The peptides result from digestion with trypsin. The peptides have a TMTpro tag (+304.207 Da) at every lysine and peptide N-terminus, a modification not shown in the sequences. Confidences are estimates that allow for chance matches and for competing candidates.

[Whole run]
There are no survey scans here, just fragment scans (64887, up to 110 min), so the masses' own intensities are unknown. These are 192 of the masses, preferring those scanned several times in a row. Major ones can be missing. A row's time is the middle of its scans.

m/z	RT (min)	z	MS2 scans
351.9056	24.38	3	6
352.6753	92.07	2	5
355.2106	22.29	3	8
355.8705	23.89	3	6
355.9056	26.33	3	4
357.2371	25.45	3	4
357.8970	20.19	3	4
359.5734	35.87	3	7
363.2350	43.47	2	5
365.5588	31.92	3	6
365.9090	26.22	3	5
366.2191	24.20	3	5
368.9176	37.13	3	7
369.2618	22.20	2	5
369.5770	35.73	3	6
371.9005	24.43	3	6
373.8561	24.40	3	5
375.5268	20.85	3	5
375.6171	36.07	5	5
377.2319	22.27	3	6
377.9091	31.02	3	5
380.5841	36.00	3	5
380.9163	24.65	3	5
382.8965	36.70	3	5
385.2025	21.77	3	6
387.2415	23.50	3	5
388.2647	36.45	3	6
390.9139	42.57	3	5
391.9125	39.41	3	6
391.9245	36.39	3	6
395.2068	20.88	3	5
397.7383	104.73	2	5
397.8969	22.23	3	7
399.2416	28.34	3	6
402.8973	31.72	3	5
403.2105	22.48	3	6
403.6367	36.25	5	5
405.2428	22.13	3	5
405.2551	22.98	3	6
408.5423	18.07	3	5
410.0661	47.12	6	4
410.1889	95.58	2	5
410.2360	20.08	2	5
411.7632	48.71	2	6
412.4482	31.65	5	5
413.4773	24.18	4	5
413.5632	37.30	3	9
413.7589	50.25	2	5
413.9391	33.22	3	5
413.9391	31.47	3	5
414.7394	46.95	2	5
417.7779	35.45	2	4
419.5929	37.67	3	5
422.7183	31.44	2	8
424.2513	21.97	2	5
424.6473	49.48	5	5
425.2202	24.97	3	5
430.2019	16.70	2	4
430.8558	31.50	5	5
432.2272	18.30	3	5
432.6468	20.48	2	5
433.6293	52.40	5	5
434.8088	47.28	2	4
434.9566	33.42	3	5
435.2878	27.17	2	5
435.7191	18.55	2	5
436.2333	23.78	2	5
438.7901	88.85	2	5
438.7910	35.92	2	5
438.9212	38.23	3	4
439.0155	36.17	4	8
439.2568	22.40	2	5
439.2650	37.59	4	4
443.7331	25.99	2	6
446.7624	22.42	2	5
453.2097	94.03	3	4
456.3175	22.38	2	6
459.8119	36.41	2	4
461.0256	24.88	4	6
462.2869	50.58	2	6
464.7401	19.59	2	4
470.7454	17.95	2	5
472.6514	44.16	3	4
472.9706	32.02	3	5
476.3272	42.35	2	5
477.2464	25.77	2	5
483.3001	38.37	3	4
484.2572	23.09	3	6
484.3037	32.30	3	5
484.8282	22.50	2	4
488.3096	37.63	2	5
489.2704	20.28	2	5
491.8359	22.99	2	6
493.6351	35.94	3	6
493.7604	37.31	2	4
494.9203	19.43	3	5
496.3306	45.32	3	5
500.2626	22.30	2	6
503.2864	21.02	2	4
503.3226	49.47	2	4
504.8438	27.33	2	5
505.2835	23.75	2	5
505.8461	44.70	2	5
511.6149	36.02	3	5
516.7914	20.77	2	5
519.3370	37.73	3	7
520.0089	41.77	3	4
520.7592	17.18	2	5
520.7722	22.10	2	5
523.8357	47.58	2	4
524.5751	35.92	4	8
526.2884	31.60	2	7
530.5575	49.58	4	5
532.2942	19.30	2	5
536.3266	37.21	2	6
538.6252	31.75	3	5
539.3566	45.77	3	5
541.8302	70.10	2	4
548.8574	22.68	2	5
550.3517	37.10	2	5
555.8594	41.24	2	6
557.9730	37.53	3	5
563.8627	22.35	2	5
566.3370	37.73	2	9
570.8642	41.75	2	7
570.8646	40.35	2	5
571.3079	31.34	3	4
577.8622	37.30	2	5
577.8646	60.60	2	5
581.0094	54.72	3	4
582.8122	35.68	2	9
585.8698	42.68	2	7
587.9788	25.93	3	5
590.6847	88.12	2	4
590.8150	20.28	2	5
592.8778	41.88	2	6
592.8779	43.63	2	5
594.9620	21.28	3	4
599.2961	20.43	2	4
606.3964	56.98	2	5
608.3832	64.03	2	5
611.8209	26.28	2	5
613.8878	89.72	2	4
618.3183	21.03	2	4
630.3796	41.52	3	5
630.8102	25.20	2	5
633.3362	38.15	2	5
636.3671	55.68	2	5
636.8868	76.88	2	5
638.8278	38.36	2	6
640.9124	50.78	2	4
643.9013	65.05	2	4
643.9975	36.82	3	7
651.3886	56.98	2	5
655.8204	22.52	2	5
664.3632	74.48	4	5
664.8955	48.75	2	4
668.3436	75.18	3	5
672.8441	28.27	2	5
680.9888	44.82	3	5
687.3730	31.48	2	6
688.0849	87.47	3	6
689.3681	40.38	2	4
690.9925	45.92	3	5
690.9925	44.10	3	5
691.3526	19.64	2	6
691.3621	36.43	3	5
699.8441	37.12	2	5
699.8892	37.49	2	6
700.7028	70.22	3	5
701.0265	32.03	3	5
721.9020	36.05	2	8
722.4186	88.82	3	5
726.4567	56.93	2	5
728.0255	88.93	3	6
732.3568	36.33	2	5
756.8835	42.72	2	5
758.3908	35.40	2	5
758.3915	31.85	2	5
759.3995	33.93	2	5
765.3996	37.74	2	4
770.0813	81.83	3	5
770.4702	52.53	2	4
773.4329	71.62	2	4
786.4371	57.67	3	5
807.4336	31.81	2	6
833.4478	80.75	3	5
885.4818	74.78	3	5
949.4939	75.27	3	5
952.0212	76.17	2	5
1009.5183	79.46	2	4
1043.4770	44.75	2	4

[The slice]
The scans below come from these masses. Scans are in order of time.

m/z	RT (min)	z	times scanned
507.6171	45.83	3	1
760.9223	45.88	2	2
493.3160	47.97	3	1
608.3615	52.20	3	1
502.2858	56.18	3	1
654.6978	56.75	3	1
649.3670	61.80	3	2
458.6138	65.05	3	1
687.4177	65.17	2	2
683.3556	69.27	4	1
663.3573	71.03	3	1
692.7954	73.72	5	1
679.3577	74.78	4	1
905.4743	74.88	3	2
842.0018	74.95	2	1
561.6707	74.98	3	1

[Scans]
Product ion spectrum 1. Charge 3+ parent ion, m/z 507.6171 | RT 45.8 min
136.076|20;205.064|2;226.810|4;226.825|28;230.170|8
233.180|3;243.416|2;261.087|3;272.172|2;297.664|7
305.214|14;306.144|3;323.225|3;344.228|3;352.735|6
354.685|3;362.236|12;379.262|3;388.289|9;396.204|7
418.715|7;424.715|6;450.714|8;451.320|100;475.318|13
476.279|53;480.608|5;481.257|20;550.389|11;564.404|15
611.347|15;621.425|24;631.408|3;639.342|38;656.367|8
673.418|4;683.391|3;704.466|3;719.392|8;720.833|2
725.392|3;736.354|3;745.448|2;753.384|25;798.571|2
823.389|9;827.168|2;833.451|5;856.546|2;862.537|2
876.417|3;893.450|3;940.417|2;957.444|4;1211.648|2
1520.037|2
Annotation: 451.320 [y1]; 564.404 [y2]; 621.425 [y3]; 362.236 [b1]; 476.279 [b2]; 639.342 [b3]; 753.384 [b4]; 957.444 [b6]; 704.466 [y4-CH4SO]; 736.354 [b4-NH3]; 940.417 [b6-NH3]; 611.347 [a3]; 725.392 [a4]; 205.064 [int M(ox)G]; 136.076 [immonium Y]; 305.214 [cleaved tag]
Possible identities: {"GNYNM(ox)GLK": "confident"}

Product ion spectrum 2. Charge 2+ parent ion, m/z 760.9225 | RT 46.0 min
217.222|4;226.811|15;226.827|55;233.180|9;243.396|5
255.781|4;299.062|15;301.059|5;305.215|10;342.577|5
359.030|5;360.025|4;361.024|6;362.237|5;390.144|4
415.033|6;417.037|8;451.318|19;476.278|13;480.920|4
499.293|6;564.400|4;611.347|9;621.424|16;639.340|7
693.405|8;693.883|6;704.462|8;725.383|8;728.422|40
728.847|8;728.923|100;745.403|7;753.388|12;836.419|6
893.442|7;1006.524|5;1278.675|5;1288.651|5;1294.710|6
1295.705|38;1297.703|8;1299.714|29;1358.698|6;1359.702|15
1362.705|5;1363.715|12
The same neutral mass as scan 1, at another charge and at about the same time. The peaks in common include that scan's b1, b2, b3, b4, y1, y2 and y3.
Annotation: 451.318 [y1]; 564.400 [y2]; 621.424 [y3]; 362.237 [b1]; 476.278 [b2]; 639.340 [b3]; 753.388 [b4]; 704.462 [y4-CH4SO]; 836.419 [b5-CH4SO]; 893.442 [b6-CH4SO]; 1006.524 [b7-CH4SO]; 611.347 [a3]; 725.383 [a4]; 728.923 [parent-CH4SO(2+)]; 305.215 [cleaved tag]
Possible identities: {"GNYNM(ox)GLK": "probable"}

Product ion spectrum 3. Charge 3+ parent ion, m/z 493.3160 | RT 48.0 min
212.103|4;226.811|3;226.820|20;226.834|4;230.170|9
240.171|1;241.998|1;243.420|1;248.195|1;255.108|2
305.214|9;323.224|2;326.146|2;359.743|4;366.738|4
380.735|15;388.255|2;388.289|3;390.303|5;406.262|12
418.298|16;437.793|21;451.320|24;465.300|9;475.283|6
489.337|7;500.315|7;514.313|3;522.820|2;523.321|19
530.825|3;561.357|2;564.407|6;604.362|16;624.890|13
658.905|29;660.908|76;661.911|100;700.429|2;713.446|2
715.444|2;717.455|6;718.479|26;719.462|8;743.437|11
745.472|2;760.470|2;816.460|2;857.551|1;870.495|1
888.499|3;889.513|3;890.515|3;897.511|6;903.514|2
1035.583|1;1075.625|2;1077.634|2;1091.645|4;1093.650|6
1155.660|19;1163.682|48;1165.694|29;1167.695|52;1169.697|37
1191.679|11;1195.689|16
Annotation: 451.320 [y1]; 564.407 [y2]; 718.479 [y4]; 359.743 [y4(2+)]; 437.793 [y5(2+)]; 530.825 [y7(2+)]; 418.298 [b1]; 489.337 [b2]; 604.362 [b3]; 760.470 [b4]; 380.735 [b4(2+)]; 514.313 [b7(2+)]; 857.551 [y5-NH3]; 743.437 [b4-NH3]; 897.511 [b6-NH3]; 390.303 [a1]; 305.214 [cleaved tag]
Possible identities: {"LADRPGIK": "confident"}

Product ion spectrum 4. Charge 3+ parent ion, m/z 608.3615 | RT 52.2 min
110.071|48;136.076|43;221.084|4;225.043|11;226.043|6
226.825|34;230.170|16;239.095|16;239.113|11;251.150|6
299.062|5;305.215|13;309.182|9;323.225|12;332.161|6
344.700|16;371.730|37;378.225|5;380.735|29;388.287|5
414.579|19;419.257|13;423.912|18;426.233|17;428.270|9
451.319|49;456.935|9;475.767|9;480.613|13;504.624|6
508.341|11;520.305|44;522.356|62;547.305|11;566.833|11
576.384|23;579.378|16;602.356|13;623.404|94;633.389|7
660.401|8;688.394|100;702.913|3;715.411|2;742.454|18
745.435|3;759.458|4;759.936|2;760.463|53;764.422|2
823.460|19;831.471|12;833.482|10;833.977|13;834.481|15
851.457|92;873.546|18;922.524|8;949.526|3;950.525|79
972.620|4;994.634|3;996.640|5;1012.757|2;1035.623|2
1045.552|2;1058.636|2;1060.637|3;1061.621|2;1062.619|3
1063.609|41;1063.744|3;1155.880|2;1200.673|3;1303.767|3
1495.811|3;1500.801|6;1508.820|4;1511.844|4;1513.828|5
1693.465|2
Annotation: 451.319 [y1]; 522.356 [y2]; 623.404 [y3]; 760.463 [y4]; 380.735 [y4(2+)]; 873.546 [y5]; 972.620 [y6]; 1303.767 [y9]; 702.913 [y10(2+)]; 419.257 [b1]; 520.305 [b2]; 688.394 [b4]; 851.457 [b5]; 950.525 [b6]; 1063.609 [b7]; 1200.673 [b8]; 742.454 [y4-H2O]; 371.730 [y4-H2O(2+)]; 428.270 [y5-H2O(2+)]; 660.401 [a4]; 823.460 [a5]; 602.356 [parent-H2O(3+)]; 239.113 [int HT]; 251.150 [int IH]; 332.161 [int PAY]; 110.071 [immonium H]; 136.076 [immonium Y]; 305.215 [cleaved tag]
Possible identities: {"NTPAYVIHTAK": "confident"}

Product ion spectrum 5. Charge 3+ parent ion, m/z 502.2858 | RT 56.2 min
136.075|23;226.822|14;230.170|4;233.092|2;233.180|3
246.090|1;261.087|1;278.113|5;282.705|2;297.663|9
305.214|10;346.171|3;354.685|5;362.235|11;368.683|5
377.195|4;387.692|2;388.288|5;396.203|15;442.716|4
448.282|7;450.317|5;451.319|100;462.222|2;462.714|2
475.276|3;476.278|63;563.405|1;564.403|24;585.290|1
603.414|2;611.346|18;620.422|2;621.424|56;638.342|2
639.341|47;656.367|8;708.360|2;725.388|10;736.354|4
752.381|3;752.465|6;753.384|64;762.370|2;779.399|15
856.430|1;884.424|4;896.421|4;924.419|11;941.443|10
Relative to scan 1, this peptide measures about 15.99 Da lighter. The peaks in common include scan 1's b1, b2, b3, b4, y1, y2 and y3. Shifted by that mass: that scan's b6 to 941.443.
Annotation: 451.319 [y1]; 564.403 [y2]; 282.705 [y2(2+)]; 621.424 [y3]; 752.465 [y4]; 362.235 [b1]; 476.278 [b2]; 639.341 [b3]; 753.384 [b4]; 884.424 [b5]; 941.443 [b6]; 603.414 [y3-H2O]; 736.354 [b4-NH3]; 924.419 [b6-NH3]; 448.282 [a2]; 611.346 [a3]; 725.388 [a4]; 856.430 [a5]; 246.090 [int NM]; 278.113 [int NY]; 136.075 [immonium Y]; 305.214 [cleaved tag]
Possible identities: {"GNYNMGLK": "confident"}

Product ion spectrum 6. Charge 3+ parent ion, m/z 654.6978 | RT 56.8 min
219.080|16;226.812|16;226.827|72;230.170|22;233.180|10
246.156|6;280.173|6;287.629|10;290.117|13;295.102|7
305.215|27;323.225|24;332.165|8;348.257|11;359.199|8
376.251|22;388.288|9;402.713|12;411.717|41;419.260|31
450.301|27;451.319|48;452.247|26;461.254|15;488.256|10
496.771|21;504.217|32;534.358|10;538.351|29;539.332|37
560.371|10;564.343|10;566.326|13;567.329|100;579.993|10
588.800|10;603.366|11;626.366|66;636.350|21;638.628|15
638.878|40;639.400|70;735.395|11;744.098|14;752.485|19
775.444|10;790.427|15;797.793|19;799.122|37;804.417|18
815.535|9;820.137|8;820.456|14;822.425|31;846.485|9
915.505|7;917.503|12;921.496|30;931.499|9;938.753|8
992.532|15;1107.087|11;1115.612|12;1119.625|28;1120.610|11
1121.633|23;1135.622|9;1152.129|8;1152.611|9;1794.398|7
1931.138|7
Annotation: 451.319 [y1]; 538.351 [y2]; 639.400 [y3]; 752.485 [y4]; 735.395 [b4]; 822.425 [b5]; 921.496 [b6]; 992.532 [b7]; 804.417 [b5-H2O]; 305.215 [cleaved tag]
Possible identities: {"SQTNSVAM(ox)AITSK": "confident"}

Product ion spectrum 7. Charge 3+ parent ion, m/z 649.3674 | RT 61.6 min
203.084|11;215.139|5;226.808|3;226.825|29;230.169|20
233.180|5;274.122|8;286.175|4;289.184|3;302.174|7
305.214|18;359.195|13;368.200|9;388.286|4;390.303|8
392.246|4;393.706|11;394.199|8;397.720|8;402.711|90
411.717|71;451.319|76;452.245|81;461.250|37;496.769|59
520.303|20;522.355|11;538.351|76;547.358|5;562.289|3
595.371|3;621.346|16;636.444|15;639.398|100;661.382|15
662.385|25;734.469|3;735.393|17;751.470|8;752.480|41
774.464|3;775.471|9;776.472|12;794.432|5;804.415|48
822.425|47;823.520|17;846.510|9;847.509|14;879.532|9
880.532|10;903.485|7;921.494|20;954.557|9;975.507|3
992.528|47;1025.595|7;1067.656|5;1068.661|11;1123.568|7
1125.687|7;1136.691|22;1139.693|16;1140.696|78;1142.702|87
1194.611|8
Against scan 6, the neutral mass is about 15.99 Da lighter. The peaks in common include scan 6's b4, b5, b6, b7, y1, y2, y3 and y4.
Annotation: 451.319 [y1]; 538.351 [y2]; 639.398 [y3]; 752.480 [y4]; 823.520 [y5]; 954.557 [y6]; 1025.595 [y7]; 392.246 [b1]; 520.303 [b2]; 621.346 [b3]; 735.393 [b4]; 822.425 [b5]; 921.494 [b6]; 992.528 [b7]; 1123.568 [b8]; 1194.611 [b9]; 734.469 [y4-H2O]; 804.415 [b5-H2O]; 903.485 [b6-H2O]; 975.507 [b7-NH3]; 794.432 [a5]; 274.122 [int AMA]; 286.175 [int AIT]; 305.214 [cleaved tag]
Possible identities: {"SQTNSVAMAITSK": "confident"}

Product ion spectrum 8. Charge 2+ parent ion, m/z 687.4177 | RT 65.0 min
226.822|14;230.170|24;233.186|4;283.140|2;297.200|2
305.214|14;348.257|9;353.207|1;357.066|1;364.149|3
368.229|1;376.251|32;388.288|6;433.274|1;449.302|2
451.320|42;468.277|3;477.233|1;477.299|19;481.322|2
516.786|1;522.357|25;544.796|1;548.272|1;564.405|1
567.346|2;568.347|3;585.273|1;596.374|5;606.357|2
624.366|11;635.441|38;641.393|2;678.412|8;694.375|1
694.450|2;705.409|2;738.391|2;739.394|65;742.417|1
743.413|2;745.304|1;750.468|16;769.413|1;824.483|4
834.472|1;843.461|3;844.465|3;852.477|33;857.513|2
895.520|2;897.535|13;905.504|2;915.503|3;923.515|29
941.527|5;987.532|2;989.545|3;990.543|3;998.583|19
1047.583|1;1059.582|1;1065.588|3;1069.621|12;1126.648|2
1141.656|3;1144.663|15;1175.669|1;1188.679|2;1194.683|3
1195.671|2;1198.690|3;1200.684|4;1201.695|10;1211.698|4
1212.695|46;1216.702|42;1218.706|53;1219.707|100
Annotation: 451.320 [y1]; 522.357 [y2]; 635.441 [y3]; 750.468 [y4]; 897.535 [y5]; 998.583 [y6]; 376.251 [b1]; 477.299 [b2]; 624.366 [b3]; 739.394 [b4]; 852.477 [b5]; 923.515 [b6]; 606.357 [b3-H2O]; 834.472 [b5-H2O]; 905.504 [b6-H2O]; 348.257 [a1]; 449.302 [a2]; 596.374 [a3]; 824.483 [a5]; 895.520 [a6]; 678.412 [parent-H2O(2+)]; 364.149 [int TFD]; 477.233 [int TFDL]; 305.214 [cleaved tag]
Possible identities: {"ATFDLAK": "confident"}

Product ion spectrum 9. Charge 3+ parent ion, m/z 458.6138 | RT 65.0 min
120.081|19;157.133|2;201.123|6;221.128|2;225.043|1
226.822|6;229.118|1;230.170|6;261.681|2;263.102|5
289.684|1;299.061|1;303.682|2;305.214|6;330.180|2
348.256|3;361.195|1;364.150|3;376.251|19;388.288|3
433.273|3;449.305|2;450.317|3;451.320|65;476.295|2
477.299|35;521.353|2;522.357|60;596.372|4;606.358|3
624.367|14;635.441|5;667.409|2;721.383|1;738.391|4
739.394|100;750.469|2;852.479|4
Same neutral mass as scan 8, in a different charge state and at about the same time. Shared peaks include scan 8's b2, b3, b4, b5, y1, y2, y3 and y4.
Annotation: 451.320 [y1]; 522.357 [y2]; 261.681 [y2(2+)]; 635.441 [y3]; 750.469 [y4]; 376.251 [b1]; 477.299 [b2]; 624.367 [b3]; 739.394 [b4]; 852.479 [b5]; 606.358 [b3-H2O]; 721.383 [b4-H2O]; 348.256 [a1]; 449.305 [a2]; 596.372 [a3]; 201.123 [int DL-CO]; 229.118 [int DL]; 263.102 [int FD]; 364.150 [int TFD]; 120.081 [immonium F]; 305.214 [cleaved tag]
Possible identities: {"ATFDLAK": "confident"}

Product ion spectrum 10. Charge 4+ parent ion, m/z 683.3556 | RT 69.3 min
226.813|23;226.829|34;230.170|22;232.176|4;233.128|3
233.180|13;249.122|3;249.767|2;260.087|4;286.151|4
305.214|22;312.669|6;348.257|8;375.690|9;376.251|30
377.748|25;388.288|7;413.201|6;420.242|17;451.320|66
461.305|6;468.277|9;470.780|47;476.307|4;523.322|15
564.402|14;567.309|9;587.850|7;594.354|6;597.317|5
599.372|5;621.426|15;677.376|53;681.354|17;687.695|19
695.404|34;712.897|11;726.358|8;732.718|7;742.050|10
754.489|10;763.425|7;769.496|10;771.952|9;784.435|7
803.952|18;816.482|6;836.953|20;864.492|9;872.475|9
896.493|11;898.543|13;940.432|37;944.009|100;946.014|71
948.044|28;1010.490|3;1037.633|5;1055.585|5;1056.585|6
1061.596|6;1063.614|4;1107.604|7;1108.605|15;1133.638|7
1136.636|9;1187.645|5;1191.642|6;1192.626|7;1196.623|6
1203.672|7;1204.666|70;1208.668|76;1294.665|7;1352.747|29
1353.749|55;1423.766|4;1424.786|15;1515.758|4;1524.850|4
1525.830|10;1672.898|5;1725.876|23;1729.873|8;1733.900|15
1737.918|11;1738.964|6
Annotation: 451.320 [y1]; 564.402 [y2]; 621.426 [y3]; 1037.633 [y7]; 587.850 [y8(2+)]; 803.952 [y12(2+)]; 420.242 [b1]; 567.309 [b2]; 681.354 [b4]; 940.432 [b7]; 771.952 [y12-CH4SO(2+)]; 305.214 [cleaved tag]
Possible identities: {"DFGGSGDPSPYTAHGVLM(ox)GIK": "probable"}

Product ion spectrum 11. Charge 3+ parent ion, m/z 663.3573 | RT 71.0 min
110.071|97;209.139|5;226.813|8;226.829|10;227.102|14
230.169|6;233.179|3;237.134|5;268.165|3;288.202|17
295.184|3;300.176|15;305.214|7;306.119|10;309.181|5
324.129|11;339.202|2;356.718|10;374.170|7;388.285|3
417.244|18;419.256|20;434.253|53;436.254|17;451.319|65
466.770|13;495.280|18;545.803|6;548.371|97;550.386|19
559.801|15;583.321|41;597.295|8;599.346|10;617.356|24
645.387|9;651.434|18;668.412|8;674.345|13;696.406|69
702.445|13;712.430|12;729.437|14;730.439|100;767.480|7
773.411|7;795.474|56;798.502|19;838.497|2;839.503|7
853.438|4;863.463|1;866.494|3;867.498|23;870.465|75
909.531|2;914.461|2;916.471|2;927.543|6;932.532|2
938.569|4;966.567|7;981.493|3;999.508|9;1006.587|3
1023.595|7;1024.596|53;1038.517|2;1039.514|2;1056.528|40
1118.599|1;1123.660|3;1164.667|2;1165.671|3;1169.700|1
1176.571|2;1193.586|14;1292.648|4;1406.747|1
Annotation: 288.202 [y2]; 417.244 [y3]; 674.345 [y6]; 773.411 [y7]; 870.465 [y8]; 999.508 [y9]; 1056.528 [y10]; 1193.586 [y11]; 597.295 [y11(2+)]; 1292.648 [y12]; 436.254 [b1]; 583.321 [b2]; 696.406 [b3]; 795.474 [b4]; 932.532 [b5]; 466.770 [b5(2+)]; 495.280 [b6(2+)]; 1118.599 [b7]; 559.801 [b7(2+)]; 853.438 [y8-NH3]; 981.493 [y9-H2O]; 1038.517 [y10-H2O]; 1176.571 [y11-NH3]; 668.412 [a3]; 767.480 [a4]; 209.139 [int VH-CO]; 227.102 [int EP]; 237.134 [int VH]; 268.165 [int PVA]; 306.119 [int HGE-H2O]; 324.129 [int HGE]; 339.202 [int PVAA]; 110.071 [immonium H]; 305.214 [cleaved tag]; 1039.514 [y10-H2O iso1]
Possible identities: {"MFLVHGEPVAADELR": "confident"}
Further peaks fit a co-eluting peptide: NPTLHVPEFTVK/3 at m/z 664.06, with 451.319 [y1]; 550.386 [y2]; 617.356 [b3]; 651.434 [y3]; 730.439 [b4]; 798.502 [y4]; 867.498 [b5]; 927.543 [y5]; 966.567 [b6]; 1024.596 [y6]; 1123.660 [y7]

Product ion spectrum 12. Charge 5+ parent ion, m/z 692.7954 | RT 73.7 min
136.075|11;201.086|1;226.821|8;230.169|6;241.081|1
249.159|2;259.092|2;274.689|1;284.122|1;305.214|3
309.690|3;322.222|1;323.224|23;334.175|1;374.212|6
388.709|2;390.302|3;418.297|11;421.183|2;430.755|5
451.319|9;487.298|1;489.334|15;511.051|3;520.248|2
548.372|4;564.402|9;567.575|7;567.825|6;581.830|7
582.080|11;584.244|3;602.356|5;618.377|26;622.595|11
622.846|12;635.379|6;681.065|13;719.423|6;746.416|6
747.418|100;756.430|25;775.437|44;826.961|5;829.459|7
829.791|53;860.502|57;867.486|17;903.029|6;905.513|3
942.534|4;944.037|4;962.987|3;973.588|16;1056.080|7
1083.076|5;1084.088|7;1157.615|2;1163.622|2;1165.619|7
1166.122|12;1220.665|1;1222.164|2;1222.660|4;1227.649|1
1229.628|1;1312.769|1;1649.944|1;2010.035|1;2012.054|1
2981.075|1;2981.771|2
Annotation: 451.319 [y1]; 489.334 [b2]; 618.377 [b3]; 747.418 [b4]; 860.502 [b5]; 1157.615 [y17-NH3(2+)]; 719.423 [a4]; 305.214 [cleaved tag]
Possible identities: {"ALEEIRLEASVAM(ox)GIASSIEDAKK": "possible", "ALEEILREASVAM(ox)GIASSIEDAKK": "possible"}

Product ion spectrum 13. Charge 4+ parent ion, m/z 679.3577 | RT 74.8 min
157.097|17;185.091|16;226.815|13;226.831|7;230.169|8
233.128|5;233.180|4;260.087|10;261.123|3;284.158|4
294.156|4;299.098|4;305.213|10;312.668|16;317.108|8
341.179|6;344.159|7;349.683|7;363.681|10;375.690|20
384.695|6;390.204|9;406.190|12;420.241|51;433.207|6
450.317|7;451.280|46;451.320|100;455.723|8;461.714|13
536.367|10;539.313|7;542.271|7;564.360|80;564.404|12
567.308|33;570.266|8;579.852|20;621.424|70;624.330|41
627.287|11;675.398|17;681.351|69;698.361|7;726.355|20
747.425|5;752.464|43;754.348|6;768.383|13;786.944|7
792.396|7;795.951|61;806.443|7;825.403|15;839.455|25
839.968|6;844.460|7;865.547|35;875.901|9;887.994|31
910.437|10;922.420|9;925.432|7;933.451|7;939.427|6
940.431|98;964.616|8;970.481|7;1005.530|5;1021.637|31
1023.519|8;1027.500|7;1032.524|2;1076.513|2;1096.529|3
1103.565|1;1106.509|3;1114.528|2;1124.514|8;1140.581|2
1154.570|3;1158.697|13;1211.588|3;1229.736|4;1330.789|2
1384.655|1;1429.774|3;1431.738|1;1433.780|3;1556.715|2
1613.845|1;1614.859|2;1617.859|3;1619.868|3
Compared with scan 10, the neutral mass is about 15.99 Da lighter. Recurring here: that scan's b1, b2, b4, b7, y1, y2 and y3. Shifted by that mass, divided by the ion's charge: that scan's y7 to 1021.637, y8(2+) to 579.852, y12(2+) to 795.951.
Annotation: 451.320 [y1]; 564.404 [y2]; 621.424 [y3]; 752.464 [y4]; 865.547 [y5]; 964.616 [y6]; 1021.637 [y7]; 1158.697 [y8]; 579.852 [y8(2+)]; 1229.736 [y9]; 1330.789 [y10]; 747.425 [y11(2+)]; 795.951 [y12(2+)]; 887.994 [y14(2+)]; 420.241 [b1]; 567.308 [b2]; 624.330 [b3]; 681.351 [b4]; 768.383 [b5]; 825.403 [b6]; 940.431 [b7]; 1124.514 [b9]; 1556.715 [b13]; 875.901 [b15(2+)]; 925.432 [b16(2+)]; 786.944 [y12-H2O(2+)]; 922.420 [b7-H2O]; 1106.509 [b9-H2O]; 539.313 [a2]; 157.097 [int GV]; 185.091 [int PS]; 233.128 [int PY-CO]; 260.087 [int SGD]; 261.123 [int PY]; 294.156 [int HGV]; 317.108 [int GSGD]; 433.207 [int PYTA]; 570.266 [int PYTAH]; 627.287 [int PYTAHG]; 305.213 [cleaved tag]
Possible identities: {"DFGGSGDPSPYTAHGVLMGIK": "confident"}

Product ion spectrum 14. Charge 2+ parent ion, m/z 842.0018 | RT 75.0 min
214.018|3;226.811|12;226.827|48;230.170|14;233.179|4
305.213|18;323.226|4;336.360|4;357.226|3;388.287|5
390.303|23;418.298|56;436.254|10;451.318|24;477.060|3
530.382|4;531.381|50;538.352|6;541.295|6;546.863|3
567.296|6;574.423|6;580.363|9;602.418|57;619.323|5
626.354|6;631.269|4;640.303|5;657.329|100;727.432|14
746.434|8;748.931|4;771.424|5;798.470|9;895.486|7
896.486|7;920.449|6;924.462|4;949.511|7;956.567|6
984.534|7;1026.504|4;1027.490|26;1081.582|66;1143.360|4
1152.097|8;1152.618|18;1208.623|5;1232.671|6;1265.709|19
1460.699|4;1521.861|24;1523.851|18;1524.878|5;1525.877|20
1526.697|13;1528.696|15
Annotation: 451.318 [y1]; 580.363 [y2]; 727.432 [y3]; 798.470 [y4]; 984.534 [y6]; 1081.582 [y7]; 541.295 [y7(2+)]; 1152.618 [y8]; 1265.709 [y9]; 418.298 [b1]; 531.381 [b2]; 602.418 [b3]; 956.567 [b7]; 1232.671 [b9]; 390.303 [a1]; 574.423 [a3]; 631.269 [int PGEAFE]; 305.213 [cleaved tag]
Possible identities: {"ILAPGEAFEK": "confident"}

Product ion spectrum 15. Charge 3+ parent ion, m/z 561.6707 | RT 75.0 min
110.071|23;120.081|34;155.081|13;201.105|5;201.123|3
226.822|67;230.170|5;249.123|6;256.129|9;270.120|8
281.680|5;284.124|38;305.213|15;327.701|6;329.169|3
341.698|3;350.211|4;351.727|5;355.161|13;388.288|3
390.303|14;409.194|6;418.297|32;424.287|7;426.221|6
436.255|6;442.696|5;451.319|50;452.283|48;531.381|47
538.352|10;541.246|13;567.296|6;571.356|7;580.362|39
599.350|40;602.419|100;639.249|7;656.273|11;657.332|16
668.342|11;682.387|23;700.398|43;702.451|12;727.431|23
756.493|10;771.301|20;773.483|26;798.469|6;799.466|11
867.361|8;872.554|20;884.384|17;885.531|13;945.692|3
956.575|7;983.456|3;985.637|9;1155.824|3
The same neutral mass as scan 14, in a different charge state and at about the same time. The peaks in common include that scan's b1, b2, b3, b7, y1, y2, y3 and y4.
Annotation: 451.319 [y1]; 580.362 [y2]; 727.431 [y3]; 798.469 [y4]; 418.297 [b1]; 531.381 [b2]; 602.419 [b3]; 756.493 [b5]; 885.531 [b6]; 956.575 [b7]; 281.680 [y2-H2O(2+)]; 390.303 [a1]; 284.124 [int PGE]; 355.161 [int APGE]; 120.081 [immonium F]; 305.213 [cleaved tag]
Possible identities: {"ILAPGEAFEK": "confident"}

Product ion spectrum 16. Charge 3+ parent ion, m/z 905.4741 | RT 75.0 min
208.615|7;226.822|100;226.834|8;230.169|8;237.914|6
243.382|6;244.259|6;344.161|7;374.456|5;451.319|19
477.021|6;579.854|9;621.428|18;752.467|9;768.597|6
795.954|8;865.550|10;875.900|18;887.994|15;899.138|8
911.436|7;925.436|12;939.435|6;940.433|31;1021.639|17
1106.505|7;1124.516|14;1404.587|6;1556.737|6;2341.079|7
The same neutral mass as scan 13, at another charge and at about the same time. Recurring here: that scan's y1, y3, y4, y5, y7, y8(2+), y12(2+) and y14(2+).
Annotation: 451.319 [y1]; 621.428 [y3]; 752.467 [y4]; 865.550 [y5]; 1021.639 [y7]; 579.854 [y8(2+)]; 795.954 [y12(2+)]; 887.994 [y14(2+)]; 940.433 [b7]; 1124.516 [b9]; 875.900 [b15(2+)]; 925.436 [b16(2+)]; 1106.505 [b9-H2O]
Possible identities: {"DFGGSGDPSPYTAHGVLMGIK": "probable"}

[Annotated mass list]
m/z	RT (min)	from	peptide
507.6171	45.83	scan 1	GNYNM(ox)GLK
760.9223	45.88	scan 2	GNYNM(ox)GLK
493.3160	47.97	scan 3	LADRPGIK
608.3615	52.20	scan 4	NTPAYVIHTAK
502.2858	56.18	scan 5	GNYNMGLK
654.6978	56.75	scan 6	SQTNSVAM(ox)AITSK
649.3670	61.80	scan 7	SQTNSVAMAITSK
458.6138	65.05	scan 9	ATFDLAK
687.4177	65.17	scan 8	ATFDLAK
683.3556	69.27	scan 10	DFGGSGDPSPYTAHGVLM(ox)GIK
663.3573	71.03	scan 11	MFLVHGEPVAADELR
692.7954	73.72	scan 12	ALEEIRLEASVAM(ox)GIASSIEDAKK (only a guess)
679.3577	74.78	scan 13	DFGGSGDPSPYTAHGVLMGIK
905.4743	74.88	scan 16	DFGGSGDPSPYTAHGVLMGIK
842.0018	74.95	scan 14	ILAPGEAFEK
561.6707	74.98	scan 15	ILAPGEAFEK